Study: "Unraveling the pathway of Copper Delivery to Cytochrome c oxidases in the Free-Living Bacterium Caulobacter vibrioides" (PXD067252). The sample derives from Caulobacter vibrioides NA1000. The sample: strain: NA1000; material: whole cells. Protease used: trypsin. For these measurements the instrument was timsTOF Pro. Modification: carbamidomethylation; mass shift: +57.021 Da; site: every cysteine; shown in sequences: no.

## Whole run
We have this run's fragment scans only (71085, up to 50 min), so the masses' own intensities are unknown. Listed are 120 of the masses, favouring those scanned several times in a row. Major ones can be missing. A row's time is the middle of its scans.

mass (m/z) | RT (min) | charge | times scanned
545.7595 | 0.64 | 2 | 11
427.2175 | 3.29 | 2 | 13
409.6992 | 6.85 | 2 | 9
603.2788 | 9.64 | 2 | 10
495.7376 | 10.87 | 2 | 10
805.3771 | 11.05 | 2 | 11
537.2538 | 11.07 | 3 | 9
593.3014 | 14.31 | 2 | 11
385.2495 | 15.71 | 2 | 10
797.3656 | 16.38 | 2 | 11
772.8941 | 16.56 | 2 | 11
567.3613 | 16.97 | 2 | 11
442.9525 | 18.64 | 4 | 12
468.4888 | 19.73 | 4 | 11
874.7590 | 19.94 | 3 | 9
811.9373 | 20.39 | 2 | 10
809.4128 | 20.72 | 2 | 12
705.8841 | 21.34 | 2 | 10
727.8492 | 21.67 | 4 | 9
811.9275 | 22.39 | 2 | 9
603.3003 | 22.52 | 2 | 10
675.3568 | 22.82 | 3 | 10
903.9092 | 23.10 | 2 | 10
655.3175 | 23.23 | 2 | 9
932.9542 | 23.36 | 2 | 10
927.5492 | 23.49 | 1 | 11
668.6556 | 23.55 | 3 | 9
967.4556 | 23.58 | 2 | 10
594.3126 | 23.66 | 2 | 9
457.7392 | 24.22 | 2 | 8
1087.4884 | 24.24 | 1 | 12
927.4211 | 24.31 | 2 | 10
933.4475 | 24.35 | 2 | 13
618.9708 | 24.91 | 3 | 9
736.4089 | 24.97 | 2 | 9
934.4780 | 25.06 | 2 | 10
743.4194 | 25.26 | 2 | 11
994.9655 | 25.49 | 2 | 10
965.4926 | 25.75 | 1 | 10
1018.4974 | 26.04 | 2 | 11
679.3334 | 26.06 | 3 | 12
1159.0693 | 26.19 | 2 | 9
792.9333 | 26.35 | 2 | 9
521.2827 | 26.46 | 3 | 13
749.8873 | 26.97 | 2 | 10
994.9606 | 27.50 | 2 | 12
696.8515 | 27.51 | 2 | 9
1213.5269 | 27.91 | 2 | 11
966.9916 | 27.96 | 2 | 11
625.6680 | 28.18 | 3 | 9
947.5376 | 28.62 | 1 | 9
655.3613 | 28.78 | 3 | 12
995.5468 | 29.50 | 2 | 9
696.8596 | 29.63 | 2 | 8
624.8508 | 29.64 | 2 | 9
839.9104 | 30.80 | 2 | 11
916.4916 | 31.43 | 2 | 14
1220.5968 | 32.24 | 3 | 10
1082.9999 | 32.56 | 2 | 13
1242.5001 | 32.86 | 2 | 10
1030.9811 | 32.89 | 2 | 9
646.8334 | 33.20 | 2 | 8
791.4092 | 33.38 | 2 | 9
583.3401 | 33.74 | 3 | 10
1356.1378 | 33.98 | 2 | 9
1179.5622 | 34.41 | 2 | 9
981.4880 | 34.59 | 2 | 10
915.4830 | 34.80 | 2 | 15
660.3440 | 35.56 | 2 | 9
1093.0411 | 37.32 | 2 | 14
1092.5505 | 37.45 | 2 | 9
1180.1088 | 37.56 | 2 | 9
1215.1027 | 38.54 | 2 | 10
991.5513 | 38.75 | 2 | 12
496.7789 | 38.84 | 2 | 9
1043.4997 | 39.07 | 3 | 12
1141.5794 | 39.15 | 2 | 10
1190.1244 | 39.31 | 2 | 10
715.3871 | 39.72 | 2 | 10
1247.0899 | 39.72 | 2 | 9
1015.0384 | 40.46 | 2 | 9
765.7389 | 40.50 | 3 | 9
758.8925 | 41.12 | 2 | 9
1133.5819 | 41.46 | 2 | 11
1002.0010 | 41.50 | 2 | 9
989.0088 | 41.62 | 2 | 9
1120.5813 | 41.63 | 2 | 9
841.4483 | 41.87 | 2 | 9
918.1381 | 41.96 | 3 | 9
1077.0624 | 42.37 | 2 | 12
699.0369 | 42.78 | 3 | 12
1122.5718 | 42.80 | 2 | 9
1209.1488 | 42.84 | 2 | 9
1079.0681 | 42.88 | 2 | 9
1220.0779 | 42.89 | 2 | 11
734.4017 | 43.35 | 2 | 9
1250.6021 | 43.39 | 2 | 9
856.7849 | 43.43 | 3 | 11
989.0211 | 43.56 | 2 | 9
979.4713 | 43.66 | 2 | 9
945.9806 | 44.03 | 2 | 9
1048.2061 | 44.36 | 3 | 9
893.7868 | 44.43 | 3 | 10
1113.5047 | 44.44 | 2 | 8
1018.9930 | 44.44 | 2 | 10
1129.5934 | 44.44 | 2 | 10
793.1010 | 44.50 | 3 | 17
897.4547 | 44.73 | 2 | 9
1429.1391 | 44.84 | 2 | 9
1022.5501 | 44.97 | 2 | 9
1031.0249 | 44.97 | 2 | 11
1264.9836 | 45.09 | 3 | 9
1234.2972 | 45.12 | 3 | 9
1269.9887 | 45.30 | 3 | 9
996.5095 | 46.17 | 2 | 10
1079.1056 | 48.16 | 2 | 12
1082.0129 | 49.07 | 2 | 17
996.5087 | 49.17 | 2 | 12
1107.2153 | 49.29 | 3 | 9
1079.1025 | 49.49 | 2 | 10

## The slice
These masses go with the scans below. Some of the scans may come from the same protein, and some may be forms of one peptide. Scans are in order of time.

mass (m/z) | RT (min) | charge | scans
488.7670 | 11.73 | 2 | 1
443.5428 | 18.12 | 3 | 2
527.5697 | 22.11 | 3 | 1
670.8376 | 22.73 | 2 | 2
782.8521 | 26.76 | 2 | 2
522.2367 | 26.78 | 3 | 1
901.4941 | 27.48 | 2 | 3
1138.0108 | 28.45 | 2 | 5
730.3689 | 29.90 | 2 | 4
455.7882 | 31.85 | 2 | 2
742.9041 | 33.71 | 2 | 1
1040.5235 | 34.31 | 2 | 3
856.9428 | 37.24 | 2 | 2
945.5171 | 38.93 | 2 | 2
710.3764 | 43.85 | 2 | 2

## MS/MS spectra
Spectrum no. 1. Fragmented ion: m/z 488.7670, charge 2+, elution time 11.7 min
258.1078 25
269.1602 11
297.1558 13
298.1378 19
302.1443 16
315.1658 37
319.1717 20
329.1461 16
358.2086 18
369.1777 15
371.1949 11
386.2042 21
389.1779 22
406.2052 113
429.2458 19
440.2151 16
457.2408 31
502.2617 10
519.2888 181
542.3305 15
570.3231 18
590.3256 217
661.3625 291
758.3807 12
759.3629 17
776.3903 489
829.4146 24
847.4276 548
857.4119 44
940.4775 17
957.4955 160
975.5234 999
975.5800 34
Marked peaks: none made
Match: none found
Part of the spectrum fits: KADAALSSGR, charge 2, m/z 488.27; its peaks: b3 315.1658, y3 319.1717, b4 386.2042, y4 406.2052, b5 457.2408, y5 519.2888, b6 570.3231, y6 590.3256, y7 661.3625, y8 776.3903, y9 847.4276

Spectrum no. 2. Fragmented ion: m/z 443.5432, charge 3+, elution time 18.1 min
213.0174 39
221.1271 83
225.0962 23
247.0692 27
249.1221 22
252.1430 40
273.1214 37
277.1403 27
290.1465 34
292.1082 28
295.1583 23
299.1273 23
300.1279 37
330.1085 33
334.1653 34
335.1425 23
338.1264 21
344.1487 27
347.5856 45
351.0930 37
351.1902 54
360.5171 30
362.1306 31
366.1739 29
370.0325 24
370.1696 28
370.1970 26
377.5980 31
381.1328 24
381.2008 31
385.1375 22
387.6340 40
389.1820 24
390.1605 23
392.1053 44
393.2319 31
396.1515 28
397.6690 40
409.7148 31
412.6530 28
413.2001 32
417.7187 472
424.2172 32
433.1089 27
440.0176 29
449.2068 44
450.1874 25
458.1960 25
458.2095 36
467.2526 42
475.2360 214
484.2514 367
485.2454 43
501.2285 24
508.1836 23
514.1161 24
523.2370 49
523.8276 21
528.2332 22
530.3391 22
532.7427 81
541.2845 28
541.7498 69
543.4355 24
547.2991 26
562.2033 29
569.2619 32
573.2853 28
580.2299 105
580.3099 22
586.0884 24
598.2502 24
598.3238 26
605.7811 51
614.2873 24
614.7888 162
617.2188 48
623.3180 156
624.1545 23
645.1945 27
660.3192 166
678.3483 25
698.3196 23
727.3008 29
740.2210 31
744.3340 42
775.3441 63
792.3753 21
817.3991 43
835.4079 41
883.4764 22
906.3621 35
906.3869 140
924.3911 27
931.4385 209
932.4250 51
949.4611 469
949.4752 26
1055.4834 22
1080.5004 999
Marked peaks:
290.1465 y2 +DR
484.2514 y4 +PP
417.7187 y7(2+) +GHR
949.4611 y8 +D
475.2360 y8(2+)
1080.5004 y9 +M
614.2873 y10(2+) +F
249.1221 b2 +TF
273.1214 y2-NH3
370.1696 y3-NH3
623.3180 y5-NH3
817.3991 y7-NH3
931.4385 y8-H2O
932.4250 y8-NH3
605.7811 y10-NH3(2+)
221.1271 a2
351.1902 internal GHR
Match: TFMDGHRPPDR
Confidence in the match: firm

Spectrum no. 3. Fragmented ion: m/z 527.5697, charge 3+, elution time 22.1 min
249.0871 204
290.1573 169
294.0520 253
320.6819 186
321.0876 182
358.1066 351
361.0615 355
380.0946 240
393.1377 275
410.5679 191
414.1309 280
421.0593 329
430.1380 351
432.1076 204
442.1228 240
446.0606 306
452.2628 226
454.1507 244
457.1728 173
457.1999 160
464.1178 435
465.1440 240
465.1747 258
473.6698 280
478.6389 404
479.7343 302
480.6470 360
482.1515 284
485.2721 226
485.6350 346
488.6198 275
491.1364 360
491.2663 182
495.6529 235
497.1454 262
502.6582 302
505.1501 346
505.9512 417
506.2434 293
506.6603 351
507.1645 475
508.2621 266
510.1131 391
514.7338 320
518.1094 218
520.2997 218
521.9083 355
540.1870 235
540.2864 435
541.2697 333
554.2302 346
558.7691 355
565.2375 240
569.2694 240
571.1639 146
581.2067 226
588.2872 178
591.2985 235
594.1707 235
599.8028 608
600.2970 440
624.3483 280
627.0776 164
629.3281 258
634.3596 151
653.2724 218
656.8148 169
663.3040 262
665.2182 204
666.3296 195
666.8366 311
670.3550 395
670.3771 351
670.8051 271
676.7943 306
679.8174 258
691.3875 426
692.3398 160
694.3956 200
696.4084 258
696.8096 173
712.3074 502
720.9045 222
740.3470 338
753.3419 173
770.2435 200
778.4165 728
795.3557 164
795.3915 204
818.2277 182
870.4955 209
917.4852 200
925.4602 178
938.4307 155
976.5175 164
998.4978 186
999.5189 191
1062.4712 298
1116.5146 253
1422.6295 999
Marked peaks:
634.3596 y5
691.3875 y6 +G
778.4165 y7 +S
1422.6295 y12
393.1377 b7-H2O(2+)
465.1747 b9-H2O(2+)
Match: SACAEM(ox)HSGFQALR
Confidence in the match: good

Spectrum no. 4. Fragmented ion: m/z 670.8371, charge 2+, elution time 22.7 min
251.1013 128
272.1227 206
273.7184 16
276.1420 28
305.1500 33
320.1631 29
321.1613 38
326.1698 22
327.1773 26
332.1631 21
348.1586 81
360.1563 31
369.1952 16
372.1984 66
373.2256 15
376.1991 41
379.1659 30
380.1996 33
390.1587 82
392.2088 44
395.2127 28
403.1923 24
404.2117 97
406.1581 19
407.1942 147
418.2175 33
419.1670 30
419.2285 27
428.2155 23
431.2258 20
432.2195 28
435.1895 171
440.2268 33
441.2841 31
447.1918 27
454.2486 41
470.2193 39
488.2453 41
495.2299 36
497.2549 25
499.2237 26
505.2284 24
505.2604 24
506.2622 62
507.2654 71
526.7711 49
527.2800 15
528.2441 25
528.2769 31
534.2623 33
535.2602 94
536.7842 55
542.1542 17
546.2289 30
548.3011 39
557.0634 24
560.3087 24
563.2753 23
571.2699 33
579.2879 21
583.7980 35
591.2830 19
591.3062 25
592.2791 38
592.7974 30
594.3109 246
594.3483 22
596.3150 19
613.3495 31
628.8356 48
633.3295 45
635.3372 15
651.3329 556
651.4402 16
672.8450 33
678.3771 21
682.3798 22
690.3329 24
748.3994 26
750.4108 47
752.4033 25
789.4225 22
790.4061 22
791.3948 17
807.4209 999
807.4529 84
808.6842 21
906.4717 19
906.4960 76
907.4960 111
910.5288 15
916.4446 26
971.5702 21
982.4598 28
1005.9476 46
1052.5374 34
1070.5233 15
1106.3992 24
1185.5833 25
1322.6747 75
Marked peaks:
369.1952 y3 +HGR
497.2549 y5 +GA
594.3109 y6 +P
651.3329 y7 +G
326.1698 y7(2+)
750.4108 y8 +V
807.4209 y9 +G
404.2117 y9(2+)
906.4960 y10 +V
592.7974 y12(2+) +DY
272.1227 b3 +GVD
435.1895 b4 +Y
534.2623 b5 +V
591.2830 b6 +G
690.3329 b7 +V
790.4061 y9-NH3
1052.5374 y11-NH3
526.7711 y11-NH3(2+)
583.7980 y12-H2O(2+)
633.3295 y13-H2O(2+)
407.1942 a4
506.2622 a5
320.1631 internal YVG
419.2285 internal YVGV
Match: GVDYVGVGPGAHGR
Confidence in the match: firm

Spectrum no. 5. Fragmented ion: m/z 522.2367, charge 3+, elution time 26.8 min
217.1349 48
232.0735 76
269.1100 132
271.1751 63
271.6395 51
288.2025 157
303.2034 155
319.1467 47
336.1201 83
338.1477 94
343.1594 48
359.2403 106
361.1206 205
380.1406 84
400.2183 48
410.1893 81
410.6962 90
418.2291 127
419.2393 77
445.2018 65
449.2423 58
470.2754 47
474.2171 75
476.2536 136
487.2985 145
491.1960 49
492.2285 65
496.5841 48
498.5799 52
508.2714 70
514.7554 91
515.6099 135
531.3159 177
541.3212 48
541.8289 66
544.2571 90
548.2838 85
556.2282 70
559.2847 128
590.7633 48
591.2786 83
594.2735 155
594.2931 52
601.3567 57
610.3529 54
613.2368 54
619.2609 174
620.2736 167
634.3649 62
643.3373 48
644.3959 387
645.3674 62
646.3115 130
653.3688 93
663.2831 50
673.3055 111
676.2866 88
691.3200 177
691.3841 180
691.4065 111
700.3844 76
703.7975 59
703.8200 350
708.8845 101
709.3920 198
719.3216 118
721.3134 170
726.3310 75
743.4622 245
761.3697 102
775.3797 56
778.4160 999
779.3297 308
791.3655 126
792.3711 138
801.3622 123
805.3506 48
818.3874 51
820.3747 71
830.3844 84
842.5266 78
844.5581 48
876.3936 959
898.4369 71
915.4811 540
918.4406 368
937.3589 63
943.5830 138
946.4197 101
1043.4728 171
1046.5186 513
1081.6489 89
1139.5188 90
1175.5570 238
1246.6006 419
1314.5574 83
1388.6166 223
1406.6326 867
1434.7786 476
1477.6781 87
Compared with scan 3, the neutral mass is about 16.00 Da lighter. Recurring here: that scan's y5, y6 and y7. Moved by the same mass: scan 3's y12 to 1406.6326.
Marked peaks:
288.2025 y2 +LR
359.2403 y3 +A
487.2985 y4 +Q
634.3649 y5 +F
691.3841 y6 +G
778.4160 y7 +S
915.4811 y8 +H
1046.5186 y9 +M
1175.5570 y10 +E
1246.6006 y11 +A
1406.6326 y12 +C
703.8200 y12(2+)
1477.6781 y13 +A
271.1751 y2-NH3
470.2754 y4-NH3
449.2423 y8-H2O(2+)
514.7554 y9-H2O(2+)
1388.6166 y12-H2O
361.1206 internal CAE
Match: SACAEMHSGFQALR
Confidence in the match: firm
Probably mixed in: GAESHHTVVLIDGVK, charge 3, m/z 521.28; its peaks: y3 303.2034, y4 418.2291, y5 531.3159, b6 619.2609, y6 644.3959, y7 743.4622, b9 918.4406, y9 943.5830

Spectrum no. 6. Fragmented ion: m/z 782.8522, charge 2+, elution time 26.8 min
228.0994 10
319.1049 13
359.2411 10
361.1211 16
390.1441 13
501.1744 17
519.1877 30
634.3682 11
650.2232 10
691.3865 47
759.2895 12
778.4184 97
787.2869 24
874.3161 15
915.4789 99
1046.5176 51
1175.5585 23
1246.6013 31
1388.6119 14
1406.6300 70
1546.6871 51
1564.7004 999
The same neutral mass as scan 5, in a different charge state and at about the same time. Recurring here: scan 5's y5, y6, y7, y8, y9, y10, y11 and y12.
Marked peaks:
359.2411 y3 +ALR
634.3682 y5 +FQ
691.3865 y6 +G
778.4184 y7 +S
915.4789 y8 +H
1046.5176 y9 +M
1175.5585 y10 +E
1246.6013 y11 +A
1406.6300 y12 +C
319.1049 b3 +SAC
390.1441 b4 +A
519.1877 b5 +E
650.2232 b6 +M
787.2869 b7 +H
874.3161 b8 +S
1388.6119 y12-H2O
501.1744 b5-H2O
759.2895 a7
1564.7004 precursor
Match: SACAEMHSGFQALR
Confidence in the match: firm

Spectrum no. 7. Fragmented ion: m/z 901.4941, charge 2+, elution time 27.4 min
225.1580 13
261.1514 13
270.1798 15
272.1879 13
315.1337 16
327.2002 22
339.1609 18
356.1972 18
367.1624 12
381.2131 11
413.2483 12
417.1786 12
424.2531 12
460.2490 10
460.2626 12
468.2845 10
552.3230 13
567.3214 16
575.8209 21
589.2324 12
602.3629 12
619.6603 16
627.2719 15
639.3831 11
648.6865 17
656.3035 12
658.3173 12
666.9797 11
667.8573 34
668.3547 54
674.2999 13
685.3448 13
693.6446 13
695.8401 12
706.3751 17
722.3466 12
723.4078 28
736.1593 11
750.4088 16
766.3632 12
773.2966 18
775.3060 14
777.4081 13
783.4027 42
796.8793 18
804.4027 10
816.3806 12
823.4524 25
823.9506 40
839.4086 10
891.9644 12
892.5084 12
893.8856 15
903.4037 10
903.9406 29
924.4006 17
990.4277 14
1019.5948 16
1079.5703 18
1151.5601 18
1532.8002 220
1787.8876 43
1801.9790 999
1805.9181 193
Marked peaks:
261.1514 y3 +GGK
460.2490 y5 +AQ
783.4027 y8 +PPE
1079.5703 y11 +PAK
575.8209 y12(2+) +A
667.8573 y14(2+) +PS
1532.8002 y16 +PT
823.4524 y17(2+) +I
270.1798 b3 +GVI
468.2845 b5 +PT
723.4078 b8 +PSA
1019.5948 b11 +PAK
766.3632 y8-NH3
1801.9790 precursor
668.3547 y14(2+)+i
823.9506 y17(2+)+i
Match: GVIPTPSAPAKPPEAQGGK
Confidence in the match: good

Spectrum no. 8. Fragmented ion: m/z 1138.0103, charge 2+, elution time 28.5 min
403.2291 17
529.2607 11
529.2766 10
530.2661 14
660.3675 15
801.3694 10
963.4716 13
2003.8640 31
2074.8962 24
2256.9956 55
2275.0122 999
Marked peaks:
403.2291 y3 +DLR
660.3675 y6 +GTV
963.4716 y9 +SSE
2003.8640 y19
2074.8962 y20 +A
529.2607 b6
801.3694 b9 +GQS
2275.0122 precursor
Match: ISAAADGQSCSYTSSEGTVDLR
Confidence in the match: good

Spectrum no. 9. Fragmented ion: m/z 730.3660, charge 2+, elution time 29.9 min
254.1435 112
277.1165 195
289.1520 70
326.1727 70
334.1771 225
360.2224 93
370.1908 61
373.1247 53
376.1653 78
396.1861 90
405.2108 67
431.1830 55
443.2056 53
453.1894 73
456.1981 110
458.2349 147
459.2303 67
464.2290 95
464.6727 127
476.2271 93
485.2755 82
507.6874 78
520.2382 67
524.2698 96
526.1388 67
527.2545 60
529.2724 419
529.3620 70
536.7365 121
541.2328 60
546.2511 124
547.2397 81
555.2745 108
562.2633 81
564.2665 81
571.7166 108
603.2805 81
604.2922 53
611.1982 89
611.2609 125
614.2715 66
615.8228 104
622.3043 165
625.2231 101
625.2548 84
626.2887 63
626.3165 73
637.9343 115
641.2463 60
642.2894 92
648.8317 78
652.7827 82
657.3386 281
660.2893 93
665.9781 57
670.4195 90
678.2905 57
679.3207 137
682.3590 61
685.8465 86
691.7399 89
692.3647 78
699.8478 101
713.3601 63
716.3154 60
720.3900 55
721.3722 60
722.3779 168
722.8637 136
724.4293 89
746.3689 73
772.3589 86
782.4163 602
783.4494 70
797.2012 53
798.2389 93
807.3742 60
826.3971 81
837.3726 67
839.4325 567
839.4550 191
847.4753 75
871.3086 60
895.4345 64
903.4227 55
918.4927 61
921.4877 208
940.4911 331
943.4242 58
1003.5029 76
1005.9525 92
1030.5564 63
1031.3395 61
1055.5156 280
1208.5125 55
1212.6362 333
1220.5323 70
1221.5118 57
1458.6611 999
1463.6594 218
Marked peaks:
458.2349 y4
529.2724 y5 +A
782.4163 y8 +PGV
839.4325 y9 +G
940.4911 y10 +T
1055.5156 y11 +D
334.1771 b3 +FSV
405.2108 b4 +A
520.2382 b5 +D
555.2745 y12-NH3(2+)
603.2805 b6-H2O
660.2893 b7-H2O
Match: FSVADTGPGVAPDAR
Confidence in the match: firm

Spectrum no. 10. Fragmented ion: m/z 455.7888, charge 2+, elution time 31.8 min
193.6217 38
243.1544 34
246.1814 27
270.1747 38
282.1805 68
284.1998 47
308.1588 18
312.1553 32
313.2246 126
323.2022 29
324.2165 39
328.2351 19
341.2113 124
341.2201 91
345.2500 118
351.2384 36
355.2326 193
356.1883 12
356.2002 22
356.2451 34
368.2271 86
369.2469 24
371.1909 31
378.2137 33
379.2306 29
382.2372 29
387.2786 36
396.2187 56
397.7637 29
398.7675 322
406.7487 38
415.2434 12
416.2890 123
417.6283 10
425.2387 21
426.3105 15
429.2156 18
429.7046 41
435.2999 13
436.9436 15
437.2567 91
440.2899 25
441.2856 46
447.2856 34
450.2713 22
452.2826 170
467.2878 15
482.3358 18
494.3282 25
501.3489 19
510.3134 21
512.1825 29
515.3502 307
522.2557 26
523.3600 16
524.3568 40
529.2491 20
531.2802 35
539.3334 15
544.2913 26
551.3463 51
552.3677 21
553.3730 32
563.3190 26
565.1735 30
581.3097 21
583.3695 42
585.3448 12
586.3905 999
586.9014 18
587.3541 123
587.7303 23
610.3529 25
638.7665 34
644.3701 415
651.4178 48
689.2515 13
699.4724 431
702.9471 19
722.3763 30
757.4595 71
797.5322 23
Marked peaks:
246.1814 y2 +VK
345.2500 y3 +V
416.2890 y4 +A
515.3502 y5 +V
586.3905 y6 +A
699.4724 y7 +L
398.7675 y8(2+) +P
396.2187 b5
378.2137 b5-H2O
368.2271 a5
282.1805 internal PLA
341.2201 internal AVAV
355.2326 internal LAVA
369.2469 internal VAVV
452.2826 internal PLAVA
Match: GGPLAVAVVK
Confidence in the match: firm

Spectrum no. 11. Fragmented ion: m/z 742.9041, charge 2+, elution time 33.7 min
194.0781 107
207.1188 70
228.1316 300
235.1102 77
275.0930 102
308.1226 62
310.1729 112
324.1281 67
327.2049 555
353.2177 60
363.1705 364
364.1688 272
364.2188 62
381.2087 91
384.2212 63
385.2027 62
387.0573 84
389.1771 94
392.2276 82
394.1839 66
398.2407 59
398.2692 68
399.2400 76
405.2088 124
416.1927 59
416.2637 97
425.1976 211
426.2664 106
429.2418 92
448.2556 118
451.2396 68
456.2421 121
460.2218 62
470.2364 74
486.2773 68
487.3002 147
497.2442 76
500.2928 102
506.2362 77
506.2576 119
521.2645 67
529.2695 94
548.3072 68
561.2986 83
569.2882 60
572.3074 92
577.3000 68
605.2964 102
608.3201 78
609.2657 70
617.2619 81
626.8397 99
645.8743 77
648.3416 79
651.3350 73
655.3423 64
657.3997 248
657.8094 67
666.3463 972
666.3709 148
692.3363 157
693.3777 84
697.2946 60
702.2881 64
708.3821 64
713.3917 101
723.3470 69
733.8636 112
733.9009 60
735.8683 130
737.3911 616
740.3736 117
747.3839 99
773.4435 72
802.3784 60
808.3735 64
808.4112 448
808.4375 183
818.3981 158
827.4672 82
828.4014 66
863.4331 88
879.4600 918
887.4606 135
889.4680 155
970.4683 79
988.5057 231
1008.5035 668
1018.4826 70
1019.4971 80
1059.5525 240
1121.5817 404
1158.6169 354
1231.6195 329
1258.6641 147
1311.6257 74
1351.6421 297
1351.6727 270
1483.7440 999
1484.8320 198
Marked peaks:
416.2637 y4
487.3002 y5 +A
657.3997 y7 +VA
887.4606 y9 +DD
988.5057 y10 +T
1059.5525 y11 +A
1158.6169 y12 +V
693.3777 y14(2+) +QV
228.1316 b2 +VQ
327.2049 b3 +V
426.2664 b4 +V
713.3917 b7 +ATD
828.4014 b8 +D
399.2400 y4-NH3
521.2645 y11-H2O(2+)
310.1729 b3-NH3
733.9009 precursor-H2O(2+)
Match: VQVVATDDVAAAVAR
Confidence in the match: firm

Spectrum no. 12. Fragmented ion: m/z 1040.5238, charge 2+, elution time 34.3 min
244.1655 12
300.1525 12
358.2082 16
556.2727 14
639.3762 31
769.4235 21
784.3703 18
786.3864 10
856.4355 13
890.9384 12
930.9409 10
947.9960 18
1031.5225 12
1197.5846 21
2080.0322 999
Marked peaks:
244.1655 y2 +PK
358.2082 y3 +N
639.3762 y6 +PAI
1197.5846 y10
890.9384 y17(2+)
300.1525 b3 +GEI
556.2727 b7
784.3703 b9 +LD
1031.5225 precursor-H2O(2+)
2080.0322 precursor
Match: GEIAGAGLDVYEHEPAINPK
Confidence in the match: good

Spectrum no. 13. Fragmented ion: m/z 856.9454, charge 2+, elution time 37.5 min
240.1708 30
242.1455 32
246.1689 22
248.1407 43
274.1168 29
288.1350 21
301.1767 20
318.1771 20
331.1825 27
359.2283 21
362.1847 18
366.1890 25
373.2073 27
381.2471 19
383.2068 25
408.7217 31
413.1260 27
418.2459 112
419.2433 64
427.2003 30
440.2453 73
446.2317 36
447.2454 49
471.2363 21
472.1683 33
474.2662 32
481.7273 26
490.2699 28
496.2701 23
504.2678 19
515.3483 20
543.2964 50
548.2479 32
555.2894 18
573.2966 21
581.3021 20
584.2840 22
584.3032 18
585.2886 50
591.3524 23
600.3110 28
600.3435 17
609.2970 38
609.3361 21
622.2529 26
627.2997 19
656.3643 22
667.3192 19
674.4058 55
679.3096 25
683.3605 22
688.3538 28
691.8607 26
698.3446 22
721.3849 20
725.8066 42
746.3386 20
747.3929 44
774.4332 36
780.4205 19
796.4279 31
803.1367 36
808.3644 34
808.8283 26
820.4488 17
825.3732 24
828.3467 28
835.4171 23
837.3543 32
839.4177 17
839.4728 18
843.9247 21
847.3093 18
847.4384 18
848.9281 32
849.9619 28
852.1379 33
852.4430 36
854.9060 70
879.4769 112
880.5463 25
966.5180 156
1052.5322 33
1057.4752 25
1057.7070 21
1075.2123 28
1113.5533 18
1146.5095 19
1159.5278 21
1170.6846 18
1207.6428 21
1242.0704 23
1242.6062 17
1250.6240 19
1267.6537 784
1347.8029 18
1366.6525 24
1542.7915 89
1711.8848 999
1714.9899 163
Marked peaks:
584.2840 y5
683.3605 y6 +V
879.4769 y8 +PV
440.2453 y8(2+)
966.5180 y9 +S
1267.6537 y12 +PGF
1542.7915 y15 +AGF
242.1455 b3 +GLA
446.2317 b5 +GF
543.2964 b6 +P
600.3110 b7 +G
747.3929 b8 +F
1250.6240 y12-NH3
418.2459 a5
Match: GLAGFPGFSPVVHGQSR
Confidence in the match: firm

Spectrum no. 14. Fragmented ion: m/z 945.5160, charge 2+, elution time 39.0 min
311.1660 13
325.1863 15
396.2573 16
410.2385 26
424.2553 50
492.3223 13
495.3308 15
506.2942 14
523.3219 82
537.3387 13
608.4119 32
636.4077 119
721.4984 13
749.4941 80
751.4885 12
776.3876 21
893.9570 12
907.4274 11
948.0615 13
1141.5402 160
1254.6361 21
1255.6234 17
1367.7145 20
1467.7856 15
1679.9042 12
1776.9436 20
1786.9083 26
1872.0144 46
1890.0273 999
Marked peaks:
776.3876 y8
907.4274 y9 +M
1141.5402 y11 +PH
1254.6361 y12 +L
1367.7145 y13 +L
1679.9042 y16 +NVV
1776.9436 y17 +P
325.1863 b3 +LPN
424.2553 b4 +V
523.3219 b5 +V
636.4077 b6 +L
749.4941 b7 +L
506.2942 b5-NH3
396.2573 a4
495.3308 a5
608.4119 a6
721.4984 a7
1890.0273 precursor
410.2385 internal PNVV
Match: LPNVVLLPHMGSATVEGR
Confidence in the match: firm

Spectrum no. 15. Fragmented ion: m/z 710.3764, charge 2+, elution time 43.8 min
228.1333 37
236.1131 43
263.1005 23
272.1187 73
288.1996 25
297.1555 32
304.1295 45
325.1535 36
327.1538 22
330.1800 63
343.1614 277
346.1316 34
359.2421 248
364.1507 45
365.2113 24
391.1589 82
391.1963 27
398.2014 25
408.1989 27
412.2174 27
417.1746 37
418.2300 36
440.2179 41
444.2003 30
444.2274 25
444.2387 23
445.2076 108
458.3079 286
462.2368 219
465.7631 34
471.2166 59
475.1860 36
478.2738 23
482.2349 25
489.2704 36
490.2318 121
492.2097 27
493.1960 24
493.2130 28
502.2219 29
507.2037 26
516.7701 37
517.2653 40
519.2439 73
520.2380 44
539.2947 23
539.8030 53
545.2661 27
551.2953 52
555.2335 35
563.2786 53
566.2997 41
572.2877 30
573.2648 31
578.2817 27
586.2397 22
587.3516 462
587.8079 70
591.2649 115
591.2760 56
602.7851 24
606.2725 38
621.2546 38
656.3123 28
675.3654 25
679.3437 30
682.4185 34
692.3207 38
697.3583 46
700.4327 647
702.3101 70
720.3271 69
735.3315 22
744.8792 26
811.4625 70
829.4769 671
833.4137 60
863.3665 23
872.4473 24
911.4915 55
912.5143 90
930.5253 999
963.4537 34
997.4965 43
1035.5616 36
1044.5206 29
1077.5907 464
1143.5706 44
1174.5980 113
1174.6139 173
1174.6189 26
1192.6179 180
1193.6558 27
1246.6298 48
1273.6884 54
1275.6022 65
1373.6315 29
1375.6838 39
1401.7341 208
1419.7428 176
Marked peaks:
288.1996 y2 +LR
359.2421 y3 +A
458.3079 y4 +V
587.3516 y5 +E
700.4327 y6 +L
829.4769 y7 +E
930.5253 y8 +T
465.7631 y8(2+)
1077.5907 y9 +F
539.2947 y9(2+)
1192.6179 y10 +D
228.1333 b3 +AGV
343.1614 b4 +D
490.2318 b5 +F
591.2760 b6 +T
720.3271 b7 +E
833.4137 b8 +L
682.4185 y6-H2O
811.4625 y7-H2O
912.5143 y8-H2O
1174.6139 y10-H2O
587.8079 y10-H2O(2+)
1273.6884 y11-H2O
325.1535 b4-H2O
573.2648 b6-H2O
702.3101 b7-H2O
462.2368 a5
563.2786 a6
692.3207 a7
1419.7428 precursor
263.1005 internal DF
364.1507 internal DFT
493.1960 internal DFTE
Match: AGVDFTELEVALR
Confidence in the match: firm

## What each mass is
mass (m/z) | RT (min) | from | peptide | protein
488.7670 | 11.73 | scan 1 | unknown | -
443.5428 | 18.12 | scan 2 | TFMDGHRPPDR | Gluconate 2-dehydrogenase/glyoxylate reductase/hydroxypyruvate reductase (A0A0H3CE75)
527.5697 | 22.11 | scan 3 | SACAEM(ox)HSGFQALR | Glutathione S-transferase (A0A0H3CA44)
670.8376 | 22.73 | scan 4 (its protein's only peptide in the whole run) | GVDYVGVGPGAHGR | Heme chaperone HemW (A0A0H3C631) (rests on one peptide)
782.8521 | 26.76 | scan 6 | SACAEMHSGFQALR | Glutathione S-transferase (A0A0H3CA44)
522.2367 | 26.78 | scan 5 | SACAEMHSGFQALR | Glutathione S-transferase (A0A0H3CA44)
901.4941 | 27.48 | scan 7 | GVIPTPSAPAKPPEAQGGK | Exported protein (A0A0H3C6U0)
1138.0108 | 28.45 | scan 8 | ISAAADGQSCSYTSSEGTVDLR | Exported protein (A0A0H3C6U0)
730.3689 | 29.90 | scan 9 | FSVADTGPGVAPDAR | shkA
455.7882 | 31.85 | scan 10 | GGPLAVAVVK | Exported protein (A0A0H3C6U0)
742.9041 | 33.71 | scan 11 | VQVVATDDVAAAVAR | NADH-ubiquinone oxidoreductase (A0A0H3CBZ3)
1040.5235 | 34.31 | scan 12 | GEIAGAGLDVYEHEPAINPK | Gluconate 2-dehydrogenase/glyoxylate reductase/hydroxypyruvate reductase (A0A0H3CE75)
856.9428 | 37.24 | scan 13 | GLAGFPGFSPVVHGQSR | NADH-ubiquinone oxidoreductase (A0A0H3CBZ3)
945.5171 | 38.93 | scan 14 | LPNVVLLPHMGSATVEGR | Gluconate 2-dehydrogenase/glyoxylate reductase/hydroxypyruvate reductase (A0A0H3CE75)
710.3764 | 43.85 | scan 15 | AGVDFTELEVALR | Glutathione S-transferase (A0A0H3CA44)

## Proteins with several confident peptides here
- Scans 2, 12 and 14: 3 peptides of Gluconate 2-dehydrogenase/glyoxylate reductase/hydroxypyruvate reductase (CCNA_03838, A0A0H3CE75). These scans cover residues 259-278, 282-299 and 312-322 of its 328 residues.
- Scans 3, 5, 6 and 15: 2 peptides of Glutathione S-transferase (CCNA_02569, A0A0H3CA44). These scans cover residues 24-36 and 96-109 of its 209 residues.
- Scans 7, 8 and 10: 3 peptides of Exported protein (CCNA_01521, A0A0H3C6U0). These scans cover residues 60-81, 103-121 and 237-246 of its 271 residues.
- Scans 11 and 13: 2 peptides of NADH-ubiquinone oxidoreductase (CCNA_02993, A0A0H3CBZ3). These scans cover residues 163-194 of its 430 residues.